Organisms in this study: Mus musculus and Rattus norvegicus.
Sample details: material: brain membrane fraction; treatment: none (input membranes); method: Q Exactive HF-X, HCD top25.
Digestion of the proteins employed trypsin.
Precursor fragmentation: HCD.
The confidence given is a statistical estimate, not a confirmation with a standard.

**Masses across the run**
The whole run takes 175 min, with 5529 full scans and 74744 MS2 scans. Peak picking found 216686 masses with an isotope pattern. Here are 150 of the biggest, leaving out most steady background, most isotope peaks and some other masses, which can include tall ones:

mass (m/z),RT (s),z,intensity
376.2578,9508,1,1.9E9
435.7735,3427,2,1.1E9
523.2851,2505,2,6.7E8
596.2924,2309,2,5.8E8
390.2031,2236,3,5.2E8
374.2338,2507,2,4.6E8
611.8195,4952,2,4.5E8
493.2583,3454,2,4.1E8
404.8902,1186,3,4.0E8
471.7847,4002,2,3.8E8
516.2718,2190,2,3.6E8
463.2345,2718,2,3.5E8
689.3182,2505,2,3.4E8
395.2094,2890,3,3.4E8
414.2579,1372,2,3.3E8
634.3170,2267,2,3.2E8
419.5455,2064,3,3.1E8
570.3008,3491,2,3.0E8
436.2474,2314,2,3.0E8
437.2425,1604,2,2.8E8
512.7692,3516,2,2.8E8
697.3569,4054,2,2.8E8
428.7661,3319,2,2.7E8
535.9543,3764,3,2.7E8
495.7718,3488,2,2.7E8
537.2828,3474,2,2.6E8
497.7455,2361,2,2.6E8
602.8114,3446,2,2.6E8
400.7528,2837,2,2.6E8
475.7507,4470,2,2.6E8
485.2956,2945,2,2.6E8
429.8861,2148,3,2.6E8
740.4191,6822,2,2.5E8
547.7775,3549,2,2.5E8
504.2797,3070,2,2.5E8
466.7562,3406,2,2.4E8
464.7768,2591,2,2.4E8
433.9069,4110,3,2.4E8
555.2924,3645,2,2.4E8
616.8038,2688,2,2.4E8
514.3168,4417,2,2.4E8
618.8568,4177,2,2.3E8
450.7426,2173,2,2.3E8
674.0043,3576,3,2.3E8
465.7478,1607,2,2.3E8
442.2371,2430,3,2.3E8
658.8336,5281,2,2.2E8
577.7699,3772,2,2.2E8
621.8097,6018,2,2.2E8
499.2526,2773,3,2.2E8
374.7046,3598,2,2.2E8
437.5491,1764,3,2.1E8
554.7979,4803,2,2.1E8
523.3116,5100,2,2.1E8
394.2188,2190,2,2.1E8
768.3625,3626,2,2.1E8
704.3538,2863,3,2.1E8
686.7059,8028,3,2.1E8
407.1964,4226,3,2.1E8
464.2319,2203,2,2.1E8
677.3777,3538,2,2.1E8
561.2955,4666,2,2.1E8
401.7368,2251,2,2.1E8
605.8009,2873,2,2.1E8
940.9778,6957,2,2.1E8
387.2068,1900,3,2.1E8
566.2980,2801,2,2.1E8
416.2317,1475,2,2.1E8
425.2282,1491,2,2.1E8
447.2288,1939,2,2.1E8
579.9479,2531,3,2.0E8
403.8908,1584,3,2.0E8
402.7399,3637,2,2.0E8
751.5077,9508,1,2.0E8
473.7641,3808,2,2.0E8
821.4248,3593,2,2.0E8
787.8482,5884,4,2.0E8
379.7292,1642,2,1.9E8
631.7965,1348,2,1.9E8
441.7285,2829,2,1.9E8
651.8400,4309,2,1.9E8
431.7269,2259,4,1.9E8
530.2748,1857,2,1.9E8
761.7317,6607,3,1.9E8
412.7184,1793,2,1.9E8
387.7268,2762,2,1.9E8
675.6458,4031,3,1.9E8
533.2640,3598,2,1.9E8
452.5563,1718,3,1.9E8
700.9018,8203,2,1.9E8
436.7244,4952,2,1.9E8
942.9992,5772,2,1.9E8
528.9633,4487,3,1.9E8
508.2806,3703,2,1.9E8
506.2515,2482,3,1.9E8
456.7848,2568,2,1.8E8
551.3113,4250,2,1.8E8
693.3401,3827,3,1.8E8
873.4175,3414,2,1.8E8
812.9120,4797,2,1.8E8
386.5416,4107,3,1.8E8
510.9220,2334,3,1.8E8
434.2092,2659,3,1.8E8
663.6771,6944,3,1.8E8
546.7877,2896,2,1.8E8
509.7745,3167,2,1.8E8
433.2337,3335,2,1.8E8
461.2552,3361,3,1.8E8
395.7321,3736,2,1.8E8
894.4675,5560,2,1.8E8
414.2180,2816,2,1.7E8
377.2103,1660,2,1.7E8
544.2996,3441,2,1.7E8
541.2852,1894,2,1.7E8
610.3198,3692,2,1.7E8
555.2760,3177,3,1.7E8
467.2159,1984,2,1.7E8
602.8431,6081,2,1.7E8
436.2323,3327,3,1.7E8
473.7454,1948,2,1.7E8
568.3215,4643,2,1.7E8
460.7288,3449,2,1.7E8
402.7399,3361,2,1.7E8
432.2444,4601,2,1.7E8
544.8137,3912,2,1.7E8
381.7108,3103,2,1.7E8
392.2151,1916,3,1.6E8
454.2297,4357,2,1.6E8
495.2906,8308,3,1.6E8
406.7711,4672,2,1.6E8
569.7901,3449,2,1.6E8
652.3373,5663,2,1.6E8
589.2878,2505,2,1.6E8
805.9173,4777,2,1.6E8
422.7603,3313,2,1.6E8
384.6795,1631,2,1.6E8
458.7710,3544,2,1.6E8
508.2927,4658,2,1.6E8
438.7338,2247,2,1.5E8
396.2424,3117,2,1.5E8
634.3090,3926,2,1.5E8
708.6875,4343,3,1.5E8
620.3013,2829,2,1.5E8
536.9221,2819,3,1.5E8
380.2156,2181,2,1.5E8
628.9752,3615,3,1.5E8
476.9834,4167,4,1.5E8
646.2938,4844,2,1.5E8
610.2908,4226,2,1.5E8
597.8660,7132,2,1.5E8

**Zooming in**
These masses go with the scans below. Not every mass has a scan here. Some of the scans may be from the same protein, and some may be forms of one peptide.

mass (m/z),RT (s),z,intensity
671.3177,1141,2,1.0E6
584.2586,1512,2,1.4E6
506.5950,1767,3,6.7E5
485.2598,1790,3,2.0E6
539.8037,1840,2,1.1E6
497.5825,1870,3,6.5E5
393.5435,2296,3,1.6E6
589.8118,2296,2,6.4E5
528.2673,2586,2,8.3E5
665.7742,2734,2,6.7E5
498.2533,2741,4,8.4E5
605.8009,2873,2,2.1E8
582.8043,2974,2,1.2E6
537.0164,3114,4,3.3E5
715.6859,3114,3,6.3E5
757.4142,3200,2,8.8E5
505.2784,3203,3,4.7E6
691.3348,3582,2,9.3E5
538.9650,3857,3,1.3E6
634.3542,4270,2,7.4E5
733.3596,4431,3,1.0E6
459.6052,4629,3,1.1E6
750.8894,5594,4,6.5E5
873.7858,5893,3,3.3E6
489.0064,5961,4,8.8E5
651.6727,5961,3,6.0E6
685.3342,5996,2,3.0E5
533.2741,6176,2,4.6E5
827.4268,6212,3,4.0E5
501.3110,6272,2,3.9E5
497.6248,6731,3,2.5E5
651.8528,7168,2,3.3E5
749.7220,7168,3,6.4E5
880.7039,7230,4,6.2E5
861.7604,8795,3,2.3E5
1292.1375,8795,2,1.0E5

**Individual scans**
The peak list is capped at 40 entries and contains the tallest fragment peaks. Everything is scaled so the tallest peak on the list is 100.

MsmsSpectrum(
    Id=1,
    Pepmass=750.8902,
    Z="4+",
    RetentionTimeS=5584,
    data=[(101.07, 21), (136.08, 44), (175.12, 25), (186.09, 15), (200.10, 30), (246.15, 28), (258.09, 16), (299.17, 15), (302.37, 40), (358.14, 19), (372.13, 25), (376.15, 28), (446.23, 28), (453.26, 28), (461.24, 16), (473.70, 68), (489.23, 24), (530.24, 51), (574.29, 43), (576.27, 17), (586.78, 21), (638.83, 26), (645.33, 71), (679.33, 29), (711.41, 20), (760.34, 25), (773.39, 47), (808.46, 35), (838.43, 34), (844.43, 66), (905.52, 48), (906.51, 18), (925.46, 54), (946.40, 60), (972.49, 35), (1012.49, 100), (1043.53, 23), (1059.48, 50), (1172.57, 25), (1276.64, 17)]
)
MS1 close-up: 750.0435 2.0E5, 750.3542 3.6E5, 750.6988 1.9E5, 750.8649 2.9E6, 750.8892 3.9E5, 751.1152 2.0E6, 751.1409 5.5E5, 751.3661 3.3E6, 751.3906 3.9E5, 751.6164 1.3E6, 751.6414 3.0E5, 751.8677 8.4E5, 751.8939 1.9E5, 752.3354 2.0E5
Assigned peaks: no ion series assigned
Possible peptides: not identified

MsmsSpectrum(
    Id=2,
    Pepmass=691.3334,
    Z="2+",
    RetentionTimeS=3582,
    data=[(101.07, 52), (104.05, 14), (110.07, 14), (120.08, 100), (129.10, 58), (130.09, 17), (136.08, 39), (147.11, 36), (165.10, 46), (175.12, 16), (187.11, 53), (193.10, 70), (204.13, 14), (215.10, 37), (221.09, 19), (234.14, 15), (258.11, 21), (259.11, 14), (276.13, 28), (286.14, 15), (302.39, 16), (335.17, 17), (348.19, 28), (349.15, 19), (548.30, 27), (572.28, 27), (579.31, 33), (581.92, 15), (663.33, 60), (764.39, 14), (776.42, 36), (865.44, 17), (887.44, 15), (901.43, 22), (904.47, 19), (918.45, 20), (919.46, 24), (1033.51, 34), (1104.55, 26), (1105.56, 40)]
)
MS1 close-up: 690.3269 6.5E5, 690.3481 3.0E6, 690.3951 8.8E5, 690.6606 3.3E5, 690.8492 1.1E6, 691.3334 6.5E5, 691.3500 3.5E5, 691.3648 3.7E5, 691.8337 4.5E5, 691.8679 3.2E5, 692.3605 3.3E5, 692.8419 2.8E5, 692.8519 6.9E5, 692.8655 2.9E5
Assigned peaks: 147.11 (y1 +K), 234.14 (y2 +S), 348.19 (y3 +N), 548.30 (y5 +SL), 663.33 (y6 +D), 776.42 (y7 +I), 904.47 (y8 +Q), 1033.51 (y9 +E), 221.09 (b2 +GY), 349.15 (b3 +Q), 129.10 (y1-H2O), 130.09 (y1-NH3), 887.44 (y8-NH3), 572.28 (y10-H2O^2), 193.10 (a2), 101.07 (immonium Q), 136.08 (immonium Y)
Possible peptides:
1. GYQEQIDSLNSK | very high

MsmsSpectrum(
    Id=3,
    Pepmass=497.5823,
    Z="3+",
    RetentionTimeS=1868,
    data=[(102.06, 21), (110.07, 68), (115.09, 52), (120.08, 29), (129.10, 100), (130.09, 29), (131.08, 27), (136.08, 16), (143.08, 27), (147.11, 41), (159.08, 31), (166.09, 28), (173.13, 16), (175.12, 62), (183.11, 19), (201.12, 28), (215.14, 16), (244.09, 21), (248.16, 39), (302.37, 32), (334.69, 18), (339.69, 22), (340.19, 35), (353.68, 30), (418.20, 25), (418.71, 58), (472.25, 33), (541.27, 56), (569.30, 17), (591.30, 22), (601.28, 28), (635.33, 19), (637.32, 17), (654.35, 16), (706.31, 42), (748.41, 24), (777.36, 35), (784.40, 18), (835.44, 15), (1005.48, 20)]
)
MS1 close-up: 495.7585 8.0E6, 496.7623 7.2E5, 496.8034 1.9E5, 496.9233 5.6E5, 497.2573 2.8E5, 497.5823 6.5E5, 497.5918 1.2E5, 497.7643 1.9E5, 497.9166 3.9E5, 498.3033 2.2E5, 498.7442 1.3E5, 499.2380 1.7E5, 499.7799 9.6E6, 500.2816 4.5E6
Assigned peaks: 147.11 (y1 +K), 248.16 (y2 +T), 591.30 (y5 +DEV), 777.36 (y7 +AD), 1005.48 (y9 +DI), 143.08 (b2 +AA), 601.28 (b6), 129.10 (y1-H2O), 130.09 (y1-NH3), 115.09 (a2), 102.06 (immonium E)
Possible peptides:
1. AATNKDIADDEVTK | very high

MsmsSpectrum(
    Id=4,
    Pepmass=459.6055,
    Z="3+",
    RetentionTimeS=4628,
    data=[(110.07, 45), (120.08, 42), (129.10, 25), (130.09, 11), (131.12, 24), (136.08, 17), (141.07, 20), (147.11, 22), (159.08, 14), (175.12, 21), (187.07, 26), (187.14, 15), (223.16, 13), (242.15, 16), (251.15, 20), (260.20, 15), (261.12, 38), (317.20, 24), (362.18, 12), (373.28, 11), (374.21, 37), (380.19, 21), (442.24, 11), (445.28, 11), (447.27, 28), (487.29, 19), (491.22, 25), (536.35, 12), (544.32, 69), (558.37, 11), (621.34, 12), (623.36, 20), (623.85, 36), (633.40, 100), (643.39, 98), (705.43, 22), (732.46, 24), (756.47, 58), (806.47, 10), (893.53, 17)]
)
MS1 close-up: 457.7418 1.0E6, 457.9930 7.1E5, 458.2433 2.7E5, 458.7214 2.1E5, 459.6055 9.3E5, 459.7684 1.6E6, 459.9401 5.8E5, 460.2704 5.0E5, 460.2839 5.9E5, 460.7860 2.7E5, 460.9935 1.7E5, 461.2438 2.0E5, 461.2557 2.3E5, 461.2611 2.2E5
Assigned peaks: 175.12 (y1 +R), 487.29 (y4 +AQL), 544.32 (y5 +G), 643.39 (y6 +V), 756.47 (y7 +I), 893.53 (y8 +H), 447.27 (y8^2), 242.15 (b2 +LQ), 621.34 (b5 +ELH), 623.36 (y11-H2O^2), 623.85 (y11-NH3^2), 223.16 (internal LH-CO), 251.15 (internal LH), 362.18 (internal ELH-H2O), 380.19 (internal ELH), 110.07 (immonium H)
Possible peptides:
1. LQELHIVGAQLR | very high

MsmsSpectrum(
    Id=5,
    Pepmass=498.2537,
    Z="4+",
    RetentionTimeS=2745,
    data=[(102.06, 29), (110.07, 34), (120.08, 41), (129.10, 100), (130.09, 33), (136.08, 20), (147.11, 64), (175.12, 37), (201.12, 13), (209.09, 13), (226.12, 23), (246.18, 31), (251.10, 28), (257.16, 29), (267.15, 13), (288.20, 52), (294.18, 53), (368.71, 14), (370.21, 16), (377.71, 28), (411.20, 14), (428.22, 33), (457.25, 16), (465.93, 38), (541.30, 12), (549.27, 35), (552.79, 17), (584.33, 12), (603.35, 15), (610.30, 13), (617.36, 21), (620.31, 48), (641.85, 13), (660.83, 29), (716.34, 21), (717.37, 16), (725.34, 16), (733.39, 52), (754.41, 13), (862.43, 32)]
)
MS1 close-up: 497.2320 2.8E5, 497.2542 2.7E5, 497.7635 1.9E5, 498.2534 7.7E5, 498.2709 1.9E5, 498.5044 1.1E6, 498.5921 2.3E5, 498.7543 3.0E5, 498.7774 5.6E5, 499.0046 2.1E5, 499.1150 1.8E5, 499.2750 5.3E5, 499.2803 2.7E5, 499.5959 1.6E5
Assigned peaks: 147.11 (y1 +K), 246.18 (y2 +V), 549.27 (y4 +C[Propionamide]E), 620.31 (y5 +A), 733.39 (y6 +L), 862.43 (y7 +E), 552.79 (y9^2 +NK), 610.30 (y10^2 +D), 660.83 (y11^2 +T), 725.34 (y12^2 +E), 428.22 (b4), 541.30 (b5 +L), 129.10 (y1-H2O), 130.09 (y1-NH3), 716.34 (y12-H2O^2), 226.12 (b2-NH3), 411.20 (b4-NH3), 257.16 (internal KQ), 102.06 (immonium E)
Possible peptides:
1. NKQGLETDNKELAC[Propionamide]EVK | moderate

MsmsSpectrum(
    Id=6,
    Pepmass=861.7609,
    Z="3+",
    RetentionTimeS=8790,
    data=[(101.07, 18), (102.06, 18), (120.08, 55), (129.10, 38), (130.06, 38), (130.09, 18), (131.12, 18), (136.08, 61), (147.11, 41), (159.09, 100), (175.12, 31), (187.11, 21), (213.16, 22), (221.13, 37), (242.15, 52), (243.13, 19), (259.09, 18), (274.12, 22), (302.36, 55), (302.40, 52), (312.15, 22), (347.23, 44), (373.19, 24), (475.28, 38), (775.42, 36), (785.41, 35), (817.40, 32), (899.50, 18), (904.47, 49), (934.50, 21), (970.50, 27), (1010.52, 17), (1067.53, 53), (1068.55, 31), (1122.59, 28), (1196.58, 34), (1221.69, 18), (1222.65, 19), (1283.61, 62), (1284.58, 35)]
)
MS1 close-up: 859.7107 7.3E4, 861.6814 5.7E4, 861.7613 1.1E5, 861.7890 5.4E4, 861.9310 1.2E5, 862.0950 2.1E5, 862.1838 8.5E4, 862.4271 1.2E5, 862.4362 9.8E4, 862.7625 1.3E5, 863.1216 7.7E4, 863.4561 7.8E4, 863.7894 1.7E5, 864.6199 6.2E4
Assigned peaks: 147.11 (y1 +K), 347.23 (y3 +SL), 475.28 (y4 +Q), 775.42 (y7 +NSV), 904.47 (y8 +E), 1067.53 (y9 +Y), 1196.58 (y10 +E), 1283.61 (y11 +S), 242.15 (b2 +IQ), 373.19 (b3 +M), 785.41 (b7), 129.10 (y1-H2O), 130.09 (y1-NH3), 1010.52 (b9-NH3), 187.11 (internal SV), 243.13 (internal LE), 274.12 (internal SW), 101.07 (immonium Q), 102.06 (immonium E), 136.08 (immonium Y), 159.09 (immonium W)
Possible peptides:
1. IQMLEGLLESWSEYENSVQSLK | very high

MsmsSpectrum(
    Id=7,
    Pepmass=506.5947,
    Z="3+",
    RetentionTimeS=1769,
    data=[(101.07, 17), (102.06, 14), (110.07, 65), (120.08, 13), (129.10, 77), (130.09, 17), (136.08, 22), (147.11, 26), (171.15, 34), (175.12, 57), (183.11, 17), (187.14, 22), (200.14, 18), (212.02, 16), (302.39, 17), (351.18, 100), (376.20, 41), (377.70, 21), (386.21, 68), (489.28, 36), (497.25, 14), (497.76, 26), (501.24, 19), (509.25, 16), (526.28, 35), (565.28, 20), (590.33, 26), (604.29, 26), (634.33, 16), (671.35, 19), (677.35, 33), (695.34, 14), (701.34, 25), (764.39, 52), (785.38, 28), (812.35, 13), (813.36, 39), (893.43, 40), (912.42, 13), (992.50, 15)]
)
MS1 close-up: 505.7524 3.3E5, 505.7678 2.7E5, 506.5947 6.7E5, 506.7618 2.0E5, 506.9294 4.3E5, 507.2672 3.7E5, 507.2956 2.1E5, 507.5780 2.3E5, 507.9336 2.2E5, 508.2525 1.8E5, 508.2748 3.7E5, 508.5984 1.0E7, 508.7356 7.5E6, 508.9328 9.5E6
Assigned peaks: 175.12 (y1 +R), 376.20 (y3 +SN), 489.28 (y4 +L), 590.33 (y5 +T), 677.35 (y6 +S), 764.39 (y7 +S), 893.43 (y8 +E), 992.50 (y9 +V), 565.28 (y10^2 +H), 695.34 (y12^2 +PY), 526.28 (b4), 377.70 (b6^2 +VE), 509.25 (b4-NH3), 497.25 (internal PYHV), 102.06 (immonium E), 110.07 (immonium H), 136.08 (immonium Y)
Possible peptides:
1. KPYHVESSTLSNR | very high

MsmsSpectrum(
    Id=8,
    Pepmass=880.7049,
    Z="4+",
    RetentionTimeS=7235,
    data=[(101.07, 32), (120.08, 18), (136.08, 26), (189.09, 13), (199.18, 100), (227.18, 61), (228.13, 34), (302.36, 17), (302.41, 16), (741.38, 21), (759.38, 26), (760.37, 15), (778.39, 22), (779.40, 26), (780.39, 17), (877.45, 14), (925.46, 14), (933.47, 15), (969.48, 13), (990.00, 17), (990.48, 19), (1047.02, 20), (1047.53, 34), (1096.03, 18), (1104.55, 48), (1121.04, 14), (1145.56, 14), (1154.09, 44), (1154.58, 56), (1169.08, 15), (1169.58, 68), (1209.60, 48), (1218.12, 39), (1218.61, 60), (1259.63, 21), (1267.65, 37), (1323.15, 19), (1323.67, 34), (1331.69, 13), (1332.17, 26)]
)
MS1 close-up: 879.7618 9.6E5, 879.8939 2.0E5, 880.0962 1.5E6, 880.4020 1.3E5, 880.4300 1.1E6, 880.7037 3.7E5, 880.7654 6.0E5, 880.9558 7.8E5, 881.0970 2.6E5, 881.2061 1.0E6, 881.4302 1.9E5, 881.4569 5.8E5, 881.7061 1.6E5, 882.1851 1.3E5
Assigned peaks: 933.47 (y16^2), 990.00 (y17^2 +L), 1047.02 (y18^2 +N), 1104.55 (y19^2 +D), 1154.09 (y20^2 +V), 1218.12 (y21^2 +Q), 1267.65 (y22^2 +V), 1331.69 (y23^2 +Q), 227.18 (b2 +LL), 759.38 (b8), 1096.03 (y19-NH3^2), 1145.56 (y20-NH3^2), 1209.60 (y21-NH3^2), 1323.15 (y23-NH3^2), 741.38 (b8-H2O), 969.48 (b10-NH3), 199.18 (a2), 228.13 (internal VQ), 101.07 (immonium Q), 1047.53 (y18^2 M+1), 1218.61 (y21^2 M+1), 1323.67 (y23-NH3^2 M+1), 1332.17 (y23^2 M+1)
Possible peptides:
1. LLTGSSEAVQVQVDNLQNLHDELEKQEGGLQK | high

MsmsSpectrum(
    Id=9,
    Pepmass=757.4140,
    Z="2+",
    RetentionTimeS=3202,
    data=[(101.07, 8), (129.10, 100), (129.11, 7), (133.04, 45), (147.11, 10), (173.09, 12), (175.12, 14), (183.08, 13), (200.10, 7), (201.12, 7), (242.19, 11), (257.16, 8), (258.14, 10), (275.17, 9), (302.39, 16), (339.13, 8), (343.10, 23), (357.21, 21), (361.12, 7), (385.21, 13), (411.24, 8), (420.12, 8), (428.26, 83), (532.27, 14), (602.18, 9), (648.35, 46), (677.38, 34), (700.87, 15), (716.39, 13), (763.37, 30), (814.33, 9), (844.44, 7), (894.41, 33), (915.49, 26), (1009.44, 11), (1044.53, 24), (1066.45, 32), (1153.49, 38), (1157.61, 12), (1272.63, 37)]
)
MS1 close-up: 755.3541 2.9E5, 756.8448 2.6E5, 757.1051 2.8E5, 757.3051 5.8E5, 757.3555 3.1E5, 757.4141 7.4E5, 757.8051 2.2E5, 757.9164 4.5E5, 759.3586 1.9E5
Assigned peaks: 147.11 (y1 +K), 275.17 (y2 +Q), 532.27 (y4 +QE), 716.39 (y6 +AL), 844.44 (y7 +Q), 915.49 (y8 +A), 1044.53 (y9 +E), 1157.61 (y10 +I), 1272.63 (y11 +D), 700.87 (y12^2 +K), 242.19 (b2 +IK), 357.21 (b3 +D), 129.10 (y1-H2O), 257.16 (y2-H2O), 258.14 (y2-NH3), 101.07 (immonium Q)
Possible peptides:
1. IKDIEAQALQEQK | very high
Probable second peptide in the scan: EAC[Carbamidomethyl]SGDMDGYPGVR (2+, m/z 757.31): 175.12 (y1), 361.12 (b3), 428.26 (y4), 648.35 (y6), 763.37 (y7), 894.41 (y8), 1009.44 (y9), 1066.45 (y10), 1153.49 (y11)

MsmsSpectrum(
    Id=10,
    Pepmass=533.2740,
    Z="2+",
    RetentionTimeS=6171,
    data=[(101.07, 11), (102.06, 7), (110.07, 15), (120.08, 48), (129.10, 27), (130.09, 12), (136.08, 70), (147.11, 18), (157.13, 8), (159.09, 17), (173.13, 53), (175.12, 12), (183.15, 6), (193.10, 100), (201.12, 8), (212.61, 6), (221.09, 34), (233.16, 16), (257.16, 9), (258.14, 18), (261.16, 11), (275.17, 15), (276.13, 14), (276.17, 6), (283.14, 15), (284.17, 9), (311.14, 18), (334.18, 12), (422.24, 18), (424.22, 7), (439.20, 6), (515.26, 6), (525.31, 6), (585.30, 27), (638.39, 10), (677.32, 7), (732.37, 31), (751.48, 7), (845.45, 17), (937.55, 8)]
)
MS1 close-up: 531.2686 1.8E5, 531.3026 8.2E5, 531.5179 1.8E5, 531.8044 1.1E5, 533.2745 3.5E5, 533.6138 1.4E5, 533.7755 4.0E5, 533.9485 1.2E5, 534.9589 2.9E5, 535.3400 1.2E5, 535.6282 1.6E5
Assigned peaks: 147.11 (y1 +K), 275.17 (y2 +Q), 422.24 (y3 +F), 585.30 (y4 +Y), 732.37 (y5 +F), 845.45 (y6 +L), 221.09 (b2 +GY), 334.18 (b3 +L), 129.10 (y1-H2O), 130.09 (y1-NH3), 257.16 (y2-H2O), 258.14 (y2-NH3), 193.10 (a2), 233.16 (internal LF-CO), 261.16 (internal LF), 276.13 (internal FQ), 283.14 (internal FY-CO), 311.14 (internal FY), 424.22 (internal YLF), 439.20 (internal YFQ), 101.07 (immonium Q), 120.08 (immonium F), 136.08 (immonium Y)
Possible peptides:
1. GYLFYFQK | very high
Probable second peptide in the scan: SLEDSEWLIQIHK (3+, m/z 533.28): 201.12 (b2), 284.17 (y2), 525.31 (y4), 638.39 (y5), 751.48 (y6), 937.55 (y7)

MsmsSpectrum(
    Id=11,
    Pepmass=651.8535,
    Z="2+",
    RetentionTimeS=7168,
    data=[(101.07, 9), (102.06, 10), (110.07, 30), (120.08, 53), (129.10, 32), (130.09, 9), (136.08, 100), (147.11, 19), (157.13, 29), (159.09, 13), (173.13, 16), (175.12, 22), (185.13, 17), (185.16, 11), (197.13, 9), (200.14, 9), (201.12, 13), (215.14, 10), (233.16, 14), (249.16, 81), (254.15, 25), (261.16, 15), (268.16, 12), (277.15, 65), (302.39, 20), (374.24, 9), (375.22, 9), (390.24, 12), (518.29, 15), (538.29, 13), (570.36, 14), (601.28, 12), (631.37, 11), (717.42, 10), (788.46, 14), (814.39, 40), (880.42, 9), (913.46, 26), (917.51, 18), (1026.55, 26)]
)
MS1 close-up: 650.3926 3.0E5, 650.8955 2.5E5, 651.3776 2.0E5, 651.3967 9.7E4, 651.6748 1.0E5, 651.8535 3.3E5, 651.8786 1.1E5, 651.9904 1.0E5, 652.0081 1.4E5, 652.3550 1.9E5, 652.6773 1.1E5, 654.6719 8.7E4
Assigned peaks: 147.11 (y1 +K), 375.22 (y3 +VE), 538.29 (y4 +Y), 814.39 (y6 +FE), 913.46 (y7 +V), 1026.55 (y8 +L), 277.15 (b2 +LY), 390.24 (b3 +L), 129.10 (y1-H2O), 130.09 (y1-NH3), 249.16 (a2), 102.06 (immonium E), 120.08 (immonium F), 136.08 (immonium Y)
Possible peptides:
1. LYLVFEYVEK | very high

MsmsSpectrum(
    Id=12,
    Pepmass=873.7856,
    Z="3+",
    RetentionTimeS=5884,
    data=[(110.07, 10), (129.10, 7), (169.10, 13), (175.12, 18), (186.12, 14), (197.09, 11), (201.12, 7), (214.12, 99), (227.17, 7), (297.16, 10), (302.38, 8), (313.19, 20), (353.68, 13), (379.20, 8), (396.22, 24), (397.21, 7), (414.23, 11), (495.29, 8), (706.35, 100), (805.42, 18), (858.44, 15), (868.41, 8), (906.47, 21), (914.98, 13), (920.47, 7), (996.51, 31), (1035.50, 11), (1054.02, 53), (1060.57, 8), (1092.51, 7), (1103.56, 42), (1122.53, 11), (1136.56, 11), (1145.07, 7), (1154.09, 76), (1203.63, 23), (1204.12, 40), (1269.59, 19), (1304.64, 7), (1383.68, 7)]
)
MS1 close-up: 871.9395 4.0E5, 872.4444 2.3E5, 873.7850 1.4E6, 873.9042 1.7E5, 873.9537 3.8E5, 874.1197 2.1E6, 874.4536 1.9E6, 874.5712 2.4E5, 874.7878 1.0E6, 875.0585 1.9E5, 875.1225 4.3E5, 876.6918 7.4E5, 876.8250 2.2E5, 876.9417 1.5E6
Assigned peaks: 175.12 (y1 +R), 706.35 (y6), 353.68 (y6^2), 805.42 (y7 +V), 906.47 (y8 +T), 1035.50 (y9 +E), 1136.56 (y10 +T), 1304.64 (y12 +PA), 858.44 (y16^2), 914.98 (y17^2 +I), 996.51 (y18^2 +Y), 1054.02 (y19^2 +D), 1103.56 (y20^2 +V), 1154.09 (y21^2 +T), 1203.63 (y22^2 +V), 214.12 (b2 +VN), 313.19 (b3 +V), 414.23 (b4 +T), 1060.57 (b9), 1145.07 (y21-H2O^2), 197.09 (b2-NH3), 396.22 (b4-H2O), 397.21 (b4-NH3), 495.29 (b5-H2O), 186.12 (a2), 169.10 (internal PA), 201.12 (internal VT), 1204.12 (y22^2 M+1)
Possible peptides:
1. VNVTVDYIRPASPATETVPAFSER | very high

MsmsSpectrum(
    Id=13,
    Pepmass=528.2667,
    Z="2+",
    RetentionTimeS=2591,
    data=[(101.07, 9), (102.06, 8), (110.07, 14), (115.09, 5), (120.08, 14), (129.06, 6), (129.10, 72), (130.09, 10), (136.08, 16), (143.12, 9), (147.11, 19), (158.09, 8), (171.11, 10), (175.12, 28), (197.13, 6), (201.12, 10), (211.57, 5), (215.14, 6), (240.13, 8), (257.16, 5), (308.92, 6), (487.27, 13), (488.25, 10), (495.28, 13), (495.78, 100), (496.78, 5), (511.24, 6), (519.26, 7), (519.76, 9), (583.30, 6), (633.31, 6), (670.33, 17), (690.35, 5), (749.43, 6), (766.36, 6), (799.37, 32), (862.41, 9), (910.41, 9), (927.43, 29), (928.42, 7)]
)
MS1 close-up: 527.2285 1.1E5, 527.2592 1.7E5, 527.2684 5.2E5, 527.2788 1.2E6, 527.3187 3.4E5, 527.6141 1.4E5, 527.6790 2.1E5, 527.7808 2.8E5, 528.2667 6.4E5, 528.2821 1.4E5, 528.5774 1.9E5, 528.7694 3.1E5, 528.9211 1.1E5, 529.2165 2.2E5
Assigned peaks: 175.12 (y1 +R), 583.30 (y5), 670.33 (y6 +S), 799.37 (y7 +E), 927.43 (y8 +Q), 257.16 (b2 +KQ), 158.09 (y1-NH3), 910.41 (y8-NH3), 240.13 (b2-NH3), 519.26 (prec-H2O^2), 519.76 (prec-NH3^2), 101.07 (immonium Q), 102.06 (immonium E), 120.08 (immonium F), 928.42 (y8 M+1)
Possible peptides:
1. KQESGFGFR | very high

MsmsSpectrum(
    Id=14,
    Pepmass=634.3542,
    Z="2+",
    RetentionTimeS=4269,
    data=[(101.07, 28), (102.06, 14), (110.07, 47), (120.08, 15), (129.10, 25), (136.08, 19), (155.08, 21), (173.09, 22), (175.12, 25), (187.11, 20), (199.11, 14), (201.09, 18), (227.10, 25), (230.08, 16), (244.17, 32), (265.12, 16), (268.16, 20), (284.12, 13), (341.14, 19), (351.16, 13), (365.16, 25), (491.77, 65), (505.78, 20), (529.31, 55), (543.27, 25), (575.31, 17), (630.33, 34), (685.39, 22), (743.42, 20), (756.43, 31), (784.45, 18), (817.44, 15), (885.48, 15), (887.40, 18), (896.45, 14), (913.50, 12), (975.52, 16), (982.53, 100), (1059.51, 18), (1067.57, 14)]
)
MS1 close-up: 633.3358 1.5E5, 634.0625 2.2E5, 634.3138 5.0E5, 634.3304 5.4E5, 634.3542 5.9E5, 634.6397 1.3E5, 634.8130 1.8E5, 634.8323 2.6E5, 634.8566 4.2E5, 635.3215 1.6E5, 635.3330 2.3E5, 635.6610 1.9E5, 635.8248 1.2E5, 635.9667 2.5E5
Assigned peaks: 175.12 (y1 +R), 529.31 (y5), 756.43 (y7 +NL), 885.48 (y8 +E), 982.53 (y9 +P), 491.77 (y9^2), 187.11 (b2 +VS), 268.16 (b3-H2O), 975.52 (b10-NH3), 341.14 (internal PEN), 102.06 (immonium E)
Possible peptides:
1. VSVPENLPVGTR | very high
Probable second peptide in the scan: AEGPEVDVNLPK (2+, m/z 634.33): 201.09 (b2), 244.17 (y2), 685.39 (y6), 784.45 (y7), 913.50 (y8), 1067.57 (y10)

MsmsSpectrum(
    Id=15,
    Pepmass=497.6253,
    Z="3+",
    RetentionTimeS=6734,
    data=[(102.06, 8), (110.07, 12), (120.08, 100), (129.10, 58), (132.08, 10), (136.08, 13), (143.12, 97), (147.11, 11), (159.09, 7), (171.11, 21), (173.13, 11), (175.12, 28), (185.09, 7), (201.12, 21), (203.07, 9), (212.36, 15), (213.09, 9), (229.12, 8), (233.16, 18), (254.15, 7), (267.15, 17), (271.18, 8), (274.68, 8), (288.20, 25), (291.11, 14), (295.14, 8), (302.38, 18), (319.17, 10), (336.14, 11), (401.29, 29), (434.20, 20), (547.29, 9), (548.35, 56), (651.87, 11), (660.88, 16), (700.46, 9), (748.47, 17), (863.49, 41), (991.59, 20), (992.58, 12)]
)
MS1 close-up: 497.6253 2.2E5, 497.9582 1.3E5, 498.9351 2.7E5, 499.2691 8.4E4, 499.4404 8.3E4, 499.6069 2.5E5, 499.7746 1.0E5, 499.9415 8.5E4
Assigned peaks: 175.12 (y1 +R), 288.20 (y2 +L), 401.29 (y3 +I), 548.35 (y4 +F), 274.68 (y4^2), 748.47 (y6 +SL), 863.49 (y7 +D), 991.59 (y8 +K), 660.88 (y11^2 +ETV), 171.11 (b2 +GL), 271.18 (y2-NH3), 651.87 (y11-H2O^2), 143.12 (a2), 173.13 (internal TV-CO), 201.12 (internal TV), 203.07 (internal DS), 102.06 (immonium E), 120.08 (immonium F), 992.58 (y8 M+1)
Possible peptides:
1. GLETVKDSLFILR | very high

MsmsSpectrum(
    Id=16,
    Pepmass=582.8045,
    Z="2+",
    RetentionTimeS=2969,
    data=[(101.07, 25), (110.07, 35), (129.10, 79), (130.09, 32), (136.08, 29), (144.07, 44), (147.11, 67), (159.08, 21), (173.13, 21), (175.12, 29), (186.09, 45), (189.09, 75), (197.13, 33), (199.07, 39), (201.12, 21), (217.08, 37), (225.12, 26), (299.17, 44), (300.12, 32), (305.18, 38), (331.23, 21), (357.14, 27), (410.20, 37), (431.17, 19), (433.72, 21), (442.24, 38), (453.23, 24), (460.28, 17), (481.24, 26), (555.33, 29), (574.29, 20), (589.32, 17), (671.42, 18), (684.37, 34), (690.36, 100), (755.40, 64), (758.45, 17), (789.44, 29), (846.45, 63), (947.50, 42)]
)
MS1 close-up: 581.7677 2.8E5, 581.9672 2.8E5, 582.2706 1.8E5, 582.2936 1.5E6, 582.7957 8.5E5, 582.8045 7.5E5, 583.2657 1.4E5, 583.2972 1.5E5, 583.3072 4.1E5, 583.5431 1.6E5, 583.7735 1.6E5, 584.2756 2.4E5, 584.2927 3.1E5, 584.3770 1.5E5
Assigned peaks: 147.11 (y1 +K), 305.18 (y3 +SA), 442.24 (y4 +H), 555.33 (y5 +I), 684.37 (y6 +E), 755.40 (y7 +A), 225.12 (b2 +[Gln->pyro-Glu]-QL), 410.20 (b4 +GQ), 481.24 (b5 +A), 129.10 (y1-H2O), 130.09 (y1-NH3), 201.12 (y2-NH3), 433.72 (y8-NH3^2), 197.13 (a2), 574.29 (prec-NH3^2), 299.17 (internal LGQ), 101.07 (immonium Q), 110.07 (immonium H)
Possible peptides:
1. [Gln->pyro-Glu]-QLGQAEIHSAK | very high

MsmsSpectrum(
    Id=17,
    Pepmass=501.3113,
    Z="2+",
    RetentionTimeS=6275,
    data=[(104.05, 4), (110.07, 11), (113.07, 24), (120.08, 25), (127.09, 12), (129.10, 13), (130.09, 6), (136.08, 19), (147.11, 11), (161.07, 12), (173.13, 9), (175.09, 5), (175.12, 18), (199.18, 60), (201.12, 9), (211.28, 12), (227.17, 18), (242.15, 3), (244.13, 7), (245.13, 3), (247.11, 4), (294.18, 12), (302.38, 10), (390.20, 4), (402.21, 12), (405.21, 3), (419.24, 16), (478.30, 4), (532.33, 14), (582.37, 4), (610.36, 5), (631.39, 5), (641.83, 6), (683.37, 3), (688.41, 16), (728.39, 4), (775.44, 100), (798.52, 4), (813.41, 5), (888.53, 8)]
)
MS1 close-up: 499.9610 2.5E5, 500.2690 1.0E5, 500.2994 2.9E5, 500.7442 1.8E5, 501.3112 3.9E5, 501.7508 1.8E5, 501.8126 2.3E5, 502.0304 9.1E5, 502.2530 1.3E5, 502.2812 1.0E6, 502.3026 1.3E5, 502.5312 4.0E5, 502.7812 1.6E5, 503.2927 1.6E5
Assigned peaks: 175.12 (y1 +R), 419.24 (y3 +PF), 631.39 (y5 +VL), 688.41 (y6 +G), 775.44 (y7 +S), 888.53 (y8 +L), 227.17 (b2 +LL), 402.21 (y3-NH3), 199.18 (a2), 173.13 (internal LS-CO), 201.12 (internal LS), 244.13 (internal SGV), 245.13 (internal PF), 120.08 (immonium F)
Possible peptides:
1. LLSGVLPFR | very high

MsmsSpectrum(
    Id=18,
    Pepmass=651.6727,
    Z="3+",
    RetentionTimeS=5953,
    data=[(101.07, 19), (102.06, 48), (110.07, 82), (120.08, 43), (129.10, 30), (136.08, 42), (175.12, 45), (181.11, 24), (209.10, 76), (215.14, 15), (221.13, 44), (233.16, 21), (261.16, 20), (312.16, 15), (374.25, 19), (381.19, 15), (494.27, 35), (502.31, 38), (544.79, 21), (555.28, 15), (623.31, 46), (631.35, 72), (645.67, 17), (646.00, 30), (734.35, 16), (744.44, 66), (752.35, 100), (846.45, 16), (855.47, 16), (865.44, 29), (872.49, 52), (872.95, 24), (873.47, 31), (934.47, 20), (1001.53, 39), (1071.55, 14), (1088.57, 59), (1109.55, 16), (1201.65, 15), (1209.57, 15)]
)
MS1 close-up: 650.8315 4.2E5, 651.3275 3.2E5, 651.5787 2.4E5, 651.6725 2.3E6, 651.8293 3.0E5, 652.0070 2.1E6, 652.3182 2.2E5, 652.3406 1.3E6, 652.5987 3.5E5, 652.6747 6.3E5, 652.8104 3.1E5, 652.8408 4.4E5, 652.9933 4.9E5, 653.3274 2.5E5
Assigned peaks: 175.12 (y1 +R), 374.25 (y3 +AK), 502.31 (y4 +Q), 631.35 (y5 +E), 744.44 (y6 +L), 872.49 (y7 +Q), 1001.53 (y8 +E), 1088.57 (y9 +S), 544.79 (y9^2), 1201.65 (y10 +L), 872.95 (y15^2), 209.10 (b2 +HA), 381.19 (b4 +TA), 494.27 (b5 +L), 623.31 (b6 +E), 312.16 (b6^2), 752.35 (b7 +E), 865.44 (b8 +L), 1209.57 (b11 +SEQ), 855.47 (y7-NH3), 1071.55 (y9-NH3), 734.35 (b7-H2O), 934.47 (b9-H2O), 181.11 (a2), 645.67 (prec-H2O^3), 646.00 (prec-NH3^3), 101.07 (immonium Q), 102.06 (immonium E), 110.07 (immonium H)
Possible peptides:
1. HATALEELSEQLEQAKR | very high

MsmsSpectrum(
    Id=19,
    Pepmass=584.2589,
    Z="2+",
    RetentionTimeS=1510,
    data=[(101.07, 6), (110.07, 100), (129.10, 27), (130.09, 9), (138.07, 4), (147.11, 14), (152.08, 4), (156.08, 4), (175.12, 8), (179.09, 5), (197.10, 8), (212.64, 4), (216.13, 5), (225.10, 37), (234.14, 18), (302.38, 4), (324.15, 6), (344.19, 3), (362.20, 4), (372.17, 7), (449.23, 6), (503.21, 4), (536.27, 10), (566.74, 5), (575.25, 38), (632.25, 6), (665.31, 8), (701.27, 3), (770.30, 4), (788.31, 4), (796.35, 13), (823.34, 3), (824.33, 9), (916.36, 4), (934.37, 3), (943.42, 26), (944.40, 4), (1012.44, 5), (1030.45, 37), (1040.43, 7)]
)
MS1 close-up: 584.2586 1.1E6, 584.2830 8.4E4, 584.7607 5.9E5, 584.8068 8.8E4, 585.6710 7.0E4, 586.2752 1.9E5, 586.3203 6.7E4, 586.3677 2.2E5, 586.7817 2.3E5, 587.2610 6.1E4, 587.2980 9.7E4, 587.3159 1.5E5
Assigned peaks: 147.11 (y1 +K), 234.14 (y2 +S), 362.20 (y3 +Q), 449.23 (y4 +S), 536.27 (y5 +S), 665.31 (y6 +E), 796.35 (y7 +M), 943.42 (y8 +F), 1030.45 (y9 +S), 225.10 (b2 +HS), 372.17 (b3 +F), 632.25 (b5 +ME), 934.37 (b8 +SSQ), 129.10 (y1-H2O), 130.09 (y1-NH3), 216.13 (y2-H2O), 344.19 (y3-H2O), 1012.44 (y9-H2O), 701.27 (b6-H2O), 788.31 (b7-H2O), 916.36 (b8-H2O), 197.10 (a2), 575.25 (prec-H2O^2), 101.07 (immonium Q), 110.07 (immonium H)
Possible peptides:
1. HSFMESSQSK | very high

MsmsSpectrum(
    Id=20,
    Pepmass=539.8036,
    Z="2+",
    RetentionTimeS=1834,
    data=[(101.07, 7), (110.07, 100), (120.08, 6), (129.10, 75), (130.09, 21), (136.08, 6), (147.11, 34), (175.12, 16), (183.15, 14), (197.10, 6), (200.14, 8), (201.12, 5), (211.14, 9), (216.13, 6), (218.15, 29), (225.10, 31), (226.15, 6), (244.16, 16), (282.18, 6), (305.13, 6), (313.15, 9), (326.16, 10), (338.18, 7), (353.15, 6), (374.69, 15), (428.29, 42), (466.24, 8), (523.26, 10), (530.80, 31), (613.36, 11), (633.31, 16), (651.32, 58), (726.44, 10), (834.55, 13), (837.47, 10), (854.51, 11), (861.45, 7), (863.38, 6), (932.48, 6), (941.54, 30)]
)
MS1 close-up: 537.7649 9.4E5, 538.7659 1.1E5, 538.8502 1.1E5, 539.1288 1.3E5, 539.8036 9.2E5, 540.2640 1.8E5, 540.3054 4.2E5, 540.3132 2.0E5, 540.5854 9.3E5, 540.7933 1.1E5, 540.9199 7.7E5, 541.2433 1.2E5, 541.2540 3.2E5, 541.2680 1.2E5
Assigned peaks: 147.11 (y1 +K), 218.15 (y2 +A), 428.29 (y4 +PL), 613.36 (y6 +GQ), 726.44 (y7 +L), 854.51 (y8 +Q), 941.54 (y9 +S), 225.10 (b2 +HS), 353.15 (b3 +Q), 466.24 (b4 +L), 523.26 (b5 +G), 651.32 (b6 +Q), 326.16 (b6^2), 374.69 (b7^2 +P), 861.45 (b8 +L), 932.48 (b9 +A), 129.10 (y1-H2O), 130.09 (y1-NH3), 200.14 (y2-H2O), 201.12 (y2-NH3), 837.47 (y8-NH3), 633.31 (b6-H2O), 197.10 (a2), 530.80 (prec-H2O^2), 183.15 (internal PL-CO), 211.14 (internal PL), 282.18 (internal PLA), 101.07 (immonium Q), 110.07 (immonium H)
Possible peptides:
1. HSQLGQPLAK | very high

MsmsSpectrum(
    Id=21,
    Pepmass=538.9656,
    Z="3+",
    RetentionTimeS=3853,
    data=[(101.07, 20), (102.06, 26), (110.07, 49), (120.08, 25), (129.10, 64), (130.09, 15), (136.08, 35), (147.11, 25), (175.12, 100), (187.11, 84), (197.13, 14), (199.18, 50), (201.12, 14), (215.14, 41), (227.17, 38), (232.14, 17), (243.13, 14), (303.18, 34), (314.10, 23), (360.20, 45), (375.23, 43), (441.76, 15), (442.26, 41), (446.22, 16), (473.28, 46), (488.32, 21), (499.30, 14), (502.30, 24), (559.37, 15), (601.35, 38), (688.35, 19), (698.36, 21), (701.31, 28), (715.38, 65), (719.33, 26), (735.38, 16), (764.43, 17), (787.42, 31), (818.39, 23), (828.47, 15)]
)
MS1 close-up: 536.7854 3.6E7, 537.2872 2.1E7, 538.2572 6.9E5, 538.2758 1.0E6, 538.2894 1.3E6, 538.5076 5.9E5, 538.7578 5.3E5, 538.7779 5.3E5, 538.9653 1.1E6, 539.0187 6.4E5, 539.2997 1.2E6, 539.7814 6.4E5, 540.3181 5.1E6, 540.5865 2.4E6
Assigned peaks: 175.12 (y1 +R), 232.14 (y2 +G), 360.20 (y3 +Q), 473.28 (y4 +L), 601.35 (y5 +Q), 715.38 (y6 +N), 828.47 (y7 +I), 688.35 (b6), 787.42 (b7 +V), 698.36 (y6-NH3), 441.76 (b8-H2O^2), 101.07 (immonium Q), 102.06 (immonium E)
Possible peptides:
1. VKETTEVINQLQGR | very high

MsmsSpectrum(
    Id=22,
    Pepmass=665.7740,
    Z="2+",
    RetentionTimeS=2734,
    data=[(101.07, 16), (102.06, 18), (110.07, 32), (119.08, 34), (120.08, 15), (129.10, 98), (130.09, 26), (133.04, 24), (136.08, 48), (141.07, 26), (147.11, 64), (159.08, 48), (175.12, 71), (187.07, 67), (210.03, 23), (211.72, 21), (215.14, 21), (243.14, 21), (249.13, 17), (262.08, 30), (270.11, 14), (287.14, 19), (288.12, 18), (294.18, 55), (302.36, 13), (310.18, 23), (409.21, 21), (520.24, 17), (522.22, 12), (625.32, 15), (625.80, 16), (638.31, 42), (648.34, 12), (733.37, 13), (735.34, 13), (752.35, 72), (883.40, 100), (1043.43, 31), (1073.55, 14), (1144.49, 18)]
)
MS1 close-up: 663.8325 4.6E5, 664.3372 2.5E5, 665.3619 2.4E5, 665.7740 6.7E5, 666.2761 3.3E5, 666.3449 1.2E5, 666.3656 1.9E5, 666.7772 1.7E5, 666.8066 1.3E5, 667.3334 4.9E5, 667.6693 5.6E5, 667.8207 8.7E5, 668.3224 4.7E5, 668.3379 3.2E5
Assigned peaks: 147.11 (y1 +K), 294.18 (y2 +F), 409.21 (y3 +D), 638.31 (y5 +TQ), 752.35 (y6 +N), 883.40 (y7 +M), 1043.43 (y8 +C[Carbamidomethyl]), 522.22 (y8^2), 1144.49 (y9 +T), 187.07 (b2 +GE), 288.12 (b3 +T), 129.10 (y1-H2O), 130.09 (y1-NH3), 520.24 (y4-NH3), 735.34 (y6-NH3), 270.11 (b3-H2O), 159.08 (a2), 262.08 (internal TC[Carbamidomethyl]), 101.07 (immonium Q), 102.06 (immonium E), 120.08 (immonium F), 133.04 (immonium C(cam))
Possible peptides:
1. GETC[Carbamidomethyl]MNTQDFK | very high

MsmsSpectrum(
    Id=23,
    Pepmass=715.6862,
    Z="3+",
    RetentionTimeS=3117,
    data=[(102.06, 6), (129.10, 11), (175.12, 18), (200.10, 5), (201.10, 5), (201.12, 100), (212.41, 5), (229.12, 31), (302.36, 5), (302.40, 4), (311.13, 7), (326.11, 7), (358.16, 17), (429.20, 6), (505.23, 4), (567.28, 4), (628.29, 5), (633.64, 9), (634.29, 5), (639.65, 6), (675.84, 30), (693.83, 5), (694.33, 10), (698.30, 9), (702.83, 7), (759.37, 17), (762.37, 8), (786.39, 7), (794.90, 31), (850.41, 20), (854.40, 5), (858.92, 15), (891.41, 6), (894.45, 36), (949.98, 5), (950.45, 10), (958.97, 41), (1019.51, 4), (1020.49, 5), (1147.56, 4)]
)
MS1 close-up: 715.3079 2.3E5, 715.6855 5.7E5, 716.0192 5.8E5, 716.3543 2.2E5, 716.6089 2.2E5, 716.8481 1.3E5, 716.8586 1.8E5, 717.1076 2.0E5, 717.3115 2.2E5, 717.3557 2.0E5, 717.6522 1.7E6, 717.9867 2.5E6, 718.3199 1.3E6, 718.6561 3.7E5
Assigned peaks: 175.12 (y1 +R), 505.23 (y4 +ESN), 634.29 (y5 +E), 762.37 (y6 +K), 891.41 (y7 +E), 1019.51 (y8 +K), 1147.56 (y9 +Q), 702.83 (y11^2 +QE), 759.37 (y12^2 +L), 794.90 (y13^2 +A), 858.92 (y14^2 +Q), 894.45 (y15^2 +A), 958.97 (y16^2 +E), 639.65 (y16^3), 229.12 (b2 +DI), 358.16 (b3 +E), 429.20 (b4 +A), 628.29 (b6 +QA), 693.83 (y11-H2O^2), 694.33 (y11-NH3^2), 786.39 (y13-NH3^2), 850.41 (y14-NH3^2), 949.98 (y16-H2O^2), 950.45 (y16-NH3^2), 201.12 (a2), 200.10 (internal AQ), 102.06 (immonium E)
Possible peptides:
1. DIEAQALQEQKEKEESNR | very high

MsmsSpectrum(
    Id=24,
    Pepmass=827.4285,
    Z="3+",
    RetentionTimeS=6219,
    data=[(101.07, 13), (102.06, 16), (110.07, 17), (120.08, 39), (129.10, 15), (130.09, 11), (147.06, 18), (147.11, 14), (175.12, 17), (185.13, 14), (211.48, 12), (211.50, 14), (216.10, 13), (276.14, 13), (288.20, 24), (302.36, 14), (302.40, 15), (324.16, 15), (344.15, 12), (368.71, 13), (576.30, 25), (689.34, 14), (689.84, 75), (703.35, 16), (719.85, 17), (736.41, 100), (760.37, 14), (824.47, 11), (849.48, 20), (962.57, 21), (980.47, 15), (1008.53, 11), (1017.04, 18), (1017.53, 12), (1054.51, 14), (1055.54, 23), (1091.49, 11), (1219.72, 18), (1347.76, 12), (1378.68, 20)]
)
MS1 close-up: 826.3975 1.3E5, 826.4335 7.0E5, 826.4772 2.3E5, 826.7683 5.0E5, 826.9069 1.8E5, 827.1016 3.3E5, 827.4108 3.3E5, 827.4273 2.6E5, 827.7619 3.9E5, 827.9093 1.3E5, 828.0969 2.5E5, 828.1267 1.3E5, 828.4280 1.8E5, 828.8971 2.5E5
Assigned peaks: no ion series assigned
Possible peptides: unassigned

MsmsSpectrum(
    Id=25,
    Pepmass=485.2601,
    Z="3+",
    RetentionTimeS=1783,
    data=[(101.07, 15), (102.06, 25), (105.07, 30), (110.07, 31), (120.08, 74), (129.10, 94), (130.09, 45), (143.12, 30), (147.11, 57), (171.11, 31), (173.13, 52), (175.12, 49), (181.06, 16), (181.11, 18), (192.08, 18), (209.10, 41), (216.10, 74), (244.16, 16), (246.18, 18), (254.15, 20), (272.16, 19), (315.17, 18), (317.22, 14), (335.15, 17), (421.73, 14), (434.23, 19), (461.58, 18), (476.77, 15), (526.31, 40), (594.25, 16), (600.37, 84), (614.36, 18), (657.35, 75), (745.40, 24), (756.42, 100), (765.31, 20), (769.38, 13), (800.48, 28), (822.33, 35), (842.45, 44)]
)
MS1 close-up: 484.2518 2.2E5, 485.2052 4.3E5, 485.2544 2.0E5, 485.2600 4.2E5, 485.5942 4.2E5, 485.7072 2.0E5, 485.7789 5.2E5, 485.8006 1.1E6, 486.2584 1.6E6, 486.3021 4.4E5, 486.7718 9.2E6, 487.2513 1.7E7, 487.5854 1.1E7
Assigned peaks: 147.11 (y1 +K), 246.18 (y2 +V), 317.22 (y3 +A), 461.58 (y12^3), 209.10 (b2 +AH), 129.10 (y1-H2O), 130.09 (y1-NH3), 181.11 (a2), 101.07 (immonium Q), 102.06 (immonium E), 110.07 (immonium H)
Possible peptides:
1. AHTKEEAEQLAVK | high

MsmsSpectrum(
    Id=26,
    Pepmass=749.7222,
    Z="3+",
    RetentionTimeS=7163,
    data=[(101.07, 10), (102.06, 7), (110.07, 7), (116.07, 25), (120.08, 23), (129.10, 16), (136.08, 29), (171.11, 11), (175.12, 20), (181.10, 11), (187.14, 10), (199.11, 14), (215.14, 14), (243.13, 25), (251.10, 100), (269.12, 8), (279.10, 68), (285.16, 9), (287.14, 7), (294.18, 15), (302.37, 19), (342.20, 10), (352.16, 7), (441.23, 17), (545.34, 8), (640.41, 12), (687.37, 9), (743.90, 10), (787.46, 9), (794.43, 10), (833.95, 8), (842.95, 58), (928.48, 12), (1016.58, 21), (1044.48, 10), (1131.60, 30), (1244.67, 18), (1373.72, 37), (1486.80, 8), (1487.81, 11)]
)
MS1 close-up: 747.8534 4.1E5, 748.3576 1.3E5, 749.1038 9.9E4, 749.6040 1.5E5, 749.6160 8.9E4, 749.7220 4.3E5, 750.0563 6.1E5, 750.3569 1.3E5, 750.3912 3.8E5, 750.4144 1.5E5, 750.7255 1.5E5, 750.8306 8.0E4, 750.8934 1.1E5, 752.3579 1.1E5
Assigned peaks: 175.12 (y1 +R), 545.34 (y4 +ELK), 787.46 (y6 +LE), 1016.58 (y8 +TQ), 1131.60 (y9 +D), 1244.67 (y10 +I), 1373.72 (y11 +E), 687.37 (y11^2), 1486.80 (y12 +I), 743.90 (y12^2), 794.43 (y13^2 +T), 842.95 (y14^2 +P), 928.48 (y16^2 +GN), 279.10 (b2 +DY), 833.95 (y14-H2O^2), 251.10 (a2), 171.11 (internal LG), 181.10 (internal PT-H2O), 187.14 (internal TI-CO), 199.11 (internal PT), 215.14 (internal TI), 243.13 (internal IE), 269.12 (internal GNP), 285.16 (internal LGN), 441.23 (internal PTIE), 101.07 (immonium Q), 102.06 (immonium E), 136.08 (immonium Y), 1487.81 (y12 M+1)
Possible peptides:
1. DYLGNPTIEIDTQLEELKR | very high

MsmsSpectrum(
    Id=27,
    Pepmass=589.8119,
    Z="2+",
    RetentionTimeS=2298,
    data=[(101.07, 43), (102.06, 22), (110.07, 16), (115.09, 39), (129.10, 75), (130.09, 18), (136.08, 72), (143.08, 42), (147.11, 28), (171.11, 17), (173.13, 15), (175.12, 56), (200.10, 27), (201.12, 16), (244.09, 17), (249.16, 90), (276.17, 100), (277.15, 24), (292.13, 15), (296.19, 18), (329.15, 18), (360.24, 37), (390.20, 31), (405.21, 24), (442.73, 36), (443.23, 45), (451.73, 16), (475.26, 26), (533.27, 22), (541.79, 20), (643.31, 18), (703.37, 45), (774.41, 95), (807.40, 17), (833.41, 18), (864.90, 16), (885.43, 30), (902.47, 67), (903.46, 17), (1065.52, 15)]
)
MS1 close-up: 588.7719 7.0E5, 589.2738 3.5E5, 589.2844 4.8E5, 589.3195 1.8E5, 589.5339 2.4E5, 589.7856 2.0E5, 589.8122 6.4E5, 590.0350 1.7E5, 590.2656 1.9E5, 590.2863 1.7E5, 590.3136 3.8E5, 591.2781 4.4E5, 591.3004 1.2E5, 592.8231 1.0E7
Assigned peaks: 175.12 (y1 +R), 360.24 (y3 +GK), 475.26 (y4 +D), 703.37 (y6 +LD), 774.41 (y7 +A), 902.47 (y8 +Q), 451.73 (y8^2), 1065.52 (y9 +Y), 533.27 (y9^2), 277.15 (b2 +LY), 405.21 (b3 +Q), 885.43 (y8-NH3), 442.73 (y8-H2O^2), 249.16 (a2), 200.10 (internal QA), 292.13 (internal YQ), 101.07 (immonium Q), 136.08 (immonium Y), 903.46 (y8 M+1)
Possible peptides:
1. LYQALDDGKR | very high

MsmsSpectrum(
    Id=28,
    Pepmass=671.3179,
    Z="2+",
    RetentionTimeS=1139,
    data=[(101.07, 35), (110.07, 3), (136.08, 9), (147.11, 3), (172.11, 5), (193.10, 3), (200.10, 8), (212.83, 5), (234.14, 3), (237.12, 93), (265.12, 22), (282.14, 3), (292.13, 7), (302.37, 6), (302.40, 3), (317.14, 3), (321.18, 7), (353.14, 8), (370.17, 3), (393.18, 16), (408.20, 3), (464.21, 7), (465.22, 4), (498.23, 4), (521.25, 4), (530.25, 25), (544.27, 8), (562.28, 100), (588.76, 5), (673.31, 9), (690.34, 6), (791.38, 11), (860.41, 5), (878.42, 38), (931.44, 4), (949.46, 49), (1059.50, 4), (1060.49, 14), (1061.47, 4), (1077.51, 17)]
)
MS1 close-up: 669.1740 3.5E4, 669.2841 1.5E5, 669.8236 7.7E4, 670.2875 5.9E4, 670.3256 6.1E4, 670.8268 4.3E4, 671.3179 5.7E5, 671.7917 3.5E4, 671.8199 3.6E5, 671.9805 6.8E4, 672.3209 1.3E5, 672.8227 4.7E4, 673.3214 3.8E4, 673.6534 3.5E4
Assigned peaks: 147.11 (y1 +K), 234.14 (y2 +S), 321.18 (y3 +S), 408.20 (y4 +S), 465.22 (y5 +G), 562.28 (y6 +P), 690.34 (y7 +Q), 791.38 (y8 +T), 878.42 (y9 +S), 949.46 (y10 +A), 1077.51 (y11 +Q), 265.12 (b2 +TY), 393.18 (b3 +Q), 464.21 (b4 +A), 544.27 (y6-H2O), 673.31 (y7-NH3), 931.44 (y10-H2O), 1059.50 (y11-H2O), 1060.49 (y11-NH3), 530.25 (y11-H2O^2), 237.12 (a2), 172.11 (internal QA-CO), 200.10 (internal QA), 292.13 (internal YQ), 317.14 (internal STQ), 370.17 (internal QPGS), 101.07 (immonium Q), 136.08 (immonium Y)
Possible peptides:
1. TYQASTQPGSSSK | very high

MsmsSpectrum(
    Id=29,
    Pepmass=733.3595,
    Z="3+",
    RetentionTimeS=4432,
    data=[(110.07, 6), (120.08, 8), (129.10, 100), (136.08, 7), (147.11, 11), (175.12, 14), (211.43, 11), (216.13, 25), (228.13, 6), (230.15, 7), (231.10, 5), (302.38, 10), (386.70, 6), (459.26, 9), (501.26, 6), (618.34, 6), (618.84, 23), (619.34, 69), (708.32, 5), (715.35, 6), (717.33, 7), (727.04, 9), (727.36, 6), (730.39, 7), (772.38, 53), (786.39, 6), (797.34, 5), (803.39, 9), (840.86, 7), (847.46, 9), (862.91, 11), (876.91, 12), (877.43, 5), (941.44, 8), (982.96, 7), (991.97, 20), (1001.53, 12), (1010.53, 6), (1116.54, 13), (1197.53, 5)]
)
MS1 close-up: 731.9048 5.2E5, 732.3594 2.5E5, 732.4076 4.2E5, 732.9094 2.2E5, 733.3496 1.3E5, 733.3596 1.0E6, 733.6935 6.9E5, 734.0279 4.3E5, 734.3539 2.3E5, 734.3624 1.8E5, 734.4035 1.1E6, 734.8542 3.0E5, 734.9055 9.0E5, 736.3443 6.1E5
Assigned peaks: 147.11 (y1 +K), 459.26 (y5), 772.38 (y8 +PSE), 386.70 (y8^2), 1001.53 (y10 +TK), 501.26 (y10^2), 1116.54 (y11 +D), 803.39 (y15^2), 876.91 (y16^2 +F), 941.44 (y17^2 +E), 991.97 (y18^2 +T), 216.13 (b2 +SK), 708.32 (b6), 1197.53 (b10), 129.10 (y1-H2O), 230.15 (y2-H2O), 982.96 (y18-H2O^2), 727.36 (prec-H2O^3), 120.08 (immonium F), 877.43 (y16^2 M+1)
Possible peptides:
1. SKTEFDFNIDTKPSEGPGTK | very high

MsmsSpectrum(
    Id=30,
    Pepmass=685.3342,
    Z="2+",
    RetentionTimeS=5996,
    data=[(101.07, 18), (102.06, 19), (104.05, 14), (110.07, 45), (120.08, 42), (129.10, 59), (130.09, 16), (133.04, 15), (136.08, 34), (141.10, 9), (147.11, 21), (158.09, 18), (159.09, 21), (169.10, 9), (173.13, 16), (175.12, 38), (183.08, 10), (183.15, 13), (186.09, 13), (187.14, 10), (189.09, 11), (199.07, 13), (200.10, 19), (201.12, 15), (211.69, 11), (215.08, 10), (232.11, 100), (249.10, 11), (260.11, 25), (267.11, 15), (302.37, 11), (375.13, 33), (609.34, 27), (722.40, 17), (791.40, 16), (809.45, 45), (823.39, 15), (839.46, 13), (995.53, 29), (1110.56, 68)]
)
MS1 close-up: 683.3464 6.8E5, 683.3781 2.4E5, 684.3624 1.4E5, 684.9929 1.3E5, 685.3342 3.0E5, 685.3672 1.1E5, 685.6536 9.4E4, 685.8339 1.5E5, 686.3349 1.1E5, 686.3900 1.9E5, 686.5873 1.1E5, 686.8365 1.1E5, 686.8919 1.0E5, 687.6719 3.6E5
Assigned peaks: 175.12 (y1 +R), 609.34 (y5), 809.45 (y7 +SI), 995.53 (y8 +W), 1110.56 (y9 +D), 260.11 (b2 +C[Carbamidomethyl]V), 375.13 (b3 +D), 158.09 (y1-NH3), 133.04 (a1), 232.11 (a2), 173.13 (internal SI-CO), 201.12 (internal SI), 136.08 (immonium Y), 159.09 (immonium W)
Possible peptides:
1. C[Carbamidomethyl]VDWSIAVYTR | high

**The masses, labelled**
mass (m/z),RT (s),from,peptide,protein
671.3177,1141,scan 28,TYQASTQPGSSSK,Cdkl5
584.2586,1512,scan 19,HSFMESSQSK,Cdkl5
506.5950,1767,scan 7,KPYHVESSTLSNR,Cdkl5
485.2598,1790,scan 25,AHTKEEAEQLAVK,Syne1
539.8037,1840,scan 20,HSQLGQPLAK,Syne1
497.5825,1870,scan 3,AATNKDIADDEVTK,Syne1
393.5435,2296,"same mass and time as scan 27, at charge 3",LYQALDDGKR,Syne1
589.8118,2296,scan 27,LYQALDDGKR,Syne1
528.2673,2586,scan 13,KQESGFGFR,Magi3
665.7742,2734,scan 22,GETC[Carbamidomethyl]MNTQDFK,Magi3
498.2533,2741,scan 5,NKQGLETDNKELAC[Propionamide]EVK (uncertain),"Myh10, if the peptide is right"
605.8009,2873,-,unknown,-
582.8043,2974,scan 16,[Gln->pyro-Glu]-QLGQAEIHSAK,Magi3
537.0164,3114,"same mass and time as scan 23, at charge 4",DIEAQALQEQKEKEESNR,Ank1 (or a close relative)
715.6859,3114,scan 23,DIEAQALQEQKEKEESNR,Ank1 (or a close relative)
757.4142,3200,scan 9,IKDIEAQALQEQK,Ank1 (or a close relative)
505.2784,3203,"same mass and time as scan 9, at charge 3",IKDIEAQALQEQK,Ank1 (or a close relative)
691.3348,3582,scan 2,GYQEQIDSLNSK,Syne1
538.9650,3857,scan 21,VKETTEVINQLQGR,Syne1
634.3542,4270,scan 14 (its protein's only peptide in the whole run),VSVPENLPVGTR,Pcdhga6 (rests on one peptide)
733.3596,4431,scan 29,SKTEFDFNIDTKPSEGPGTK,Cdkl5
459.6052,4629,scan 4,LQELHIVGAQLR,Lingo2
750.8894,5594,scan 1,unknown,-
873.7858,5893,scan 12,VNVTVDYIRPASPATETVPAFSER,Snd1
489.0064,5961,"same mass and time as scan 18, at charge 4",HATALEELSEQLEQAKR,Myh10
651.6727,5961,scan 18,HATALEELSEQLEQAKR,Myh10
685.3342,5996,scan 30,C[Carbamidomethyl]VDWSIAVYTR,Snd1
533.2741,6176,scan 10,GYLFYFQK,Lifr
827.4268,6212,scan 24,unknown,-
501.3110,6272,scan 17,LLSGVLPFR,Syne1
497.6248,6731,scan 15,GLETVKDSLFILR,Syne1
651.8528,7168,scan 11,LYLVFEYVEK,Cdkl5
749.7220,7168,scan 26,DYLGNPTIEIDTQLEELKR,Syne1
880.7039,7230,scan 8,LLTGSSEAVQVQVDNLQNLHDELEKQEGGLQK,Syne1
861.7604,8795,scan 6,IQMLEGLLESWSEYENSVQSLK,Syne1
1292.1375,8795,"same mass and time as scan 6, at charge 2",IQMLEGLLESWSEYENSVQSLK,Syne1

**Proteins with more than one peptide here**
- Scans 2, 3, 6, 8, 15, 17, 20, 21, 25, 26 and 27: 11 peptides of Nesprin-1 (Syne1, Q6ZWR6). These scans cover residues 5218-5231, 5342-5360, 5488-5497, 5799-5810, 6165-6177, 6335-6343, 6749-6758, 7017-7038, 7161-7192, 7271-7284 and 7295-7307 of its 8799 residues.
- Scans 7, 11, 19, 28 and 29: 5 peptides of Cyclin-dependent kinase-like 5 (Cdkl5, Q3UTQ8). These scans cover residues 85-94, 314-326, 383-395, 413-432 and 445-454 of its 938 residues.
- Scans 9 and 23: 2 peptides of Isoform 5 of Ankyrin-1 (Ank1, Q02357-5). These scans cover residues 11-30 of its 1744 residues. Each could also come from a close relative.
- Scans 12 and 30: 2 peptides of Staphylococcal nuclease domain-containing protein 1 (Snd1, Q78PY7). These scans cover residues 296-306 and 415-438 of its 910 residues.
- Scans 13, 16 and 22: 3 peptides of Membrane-associated guanylate kinase, WW and PDZ domain-containing protein 3 (Magi3, Q9EQJ9). These scans cover residues 382-392, 525-535 and 734-742 of its 1476 residues.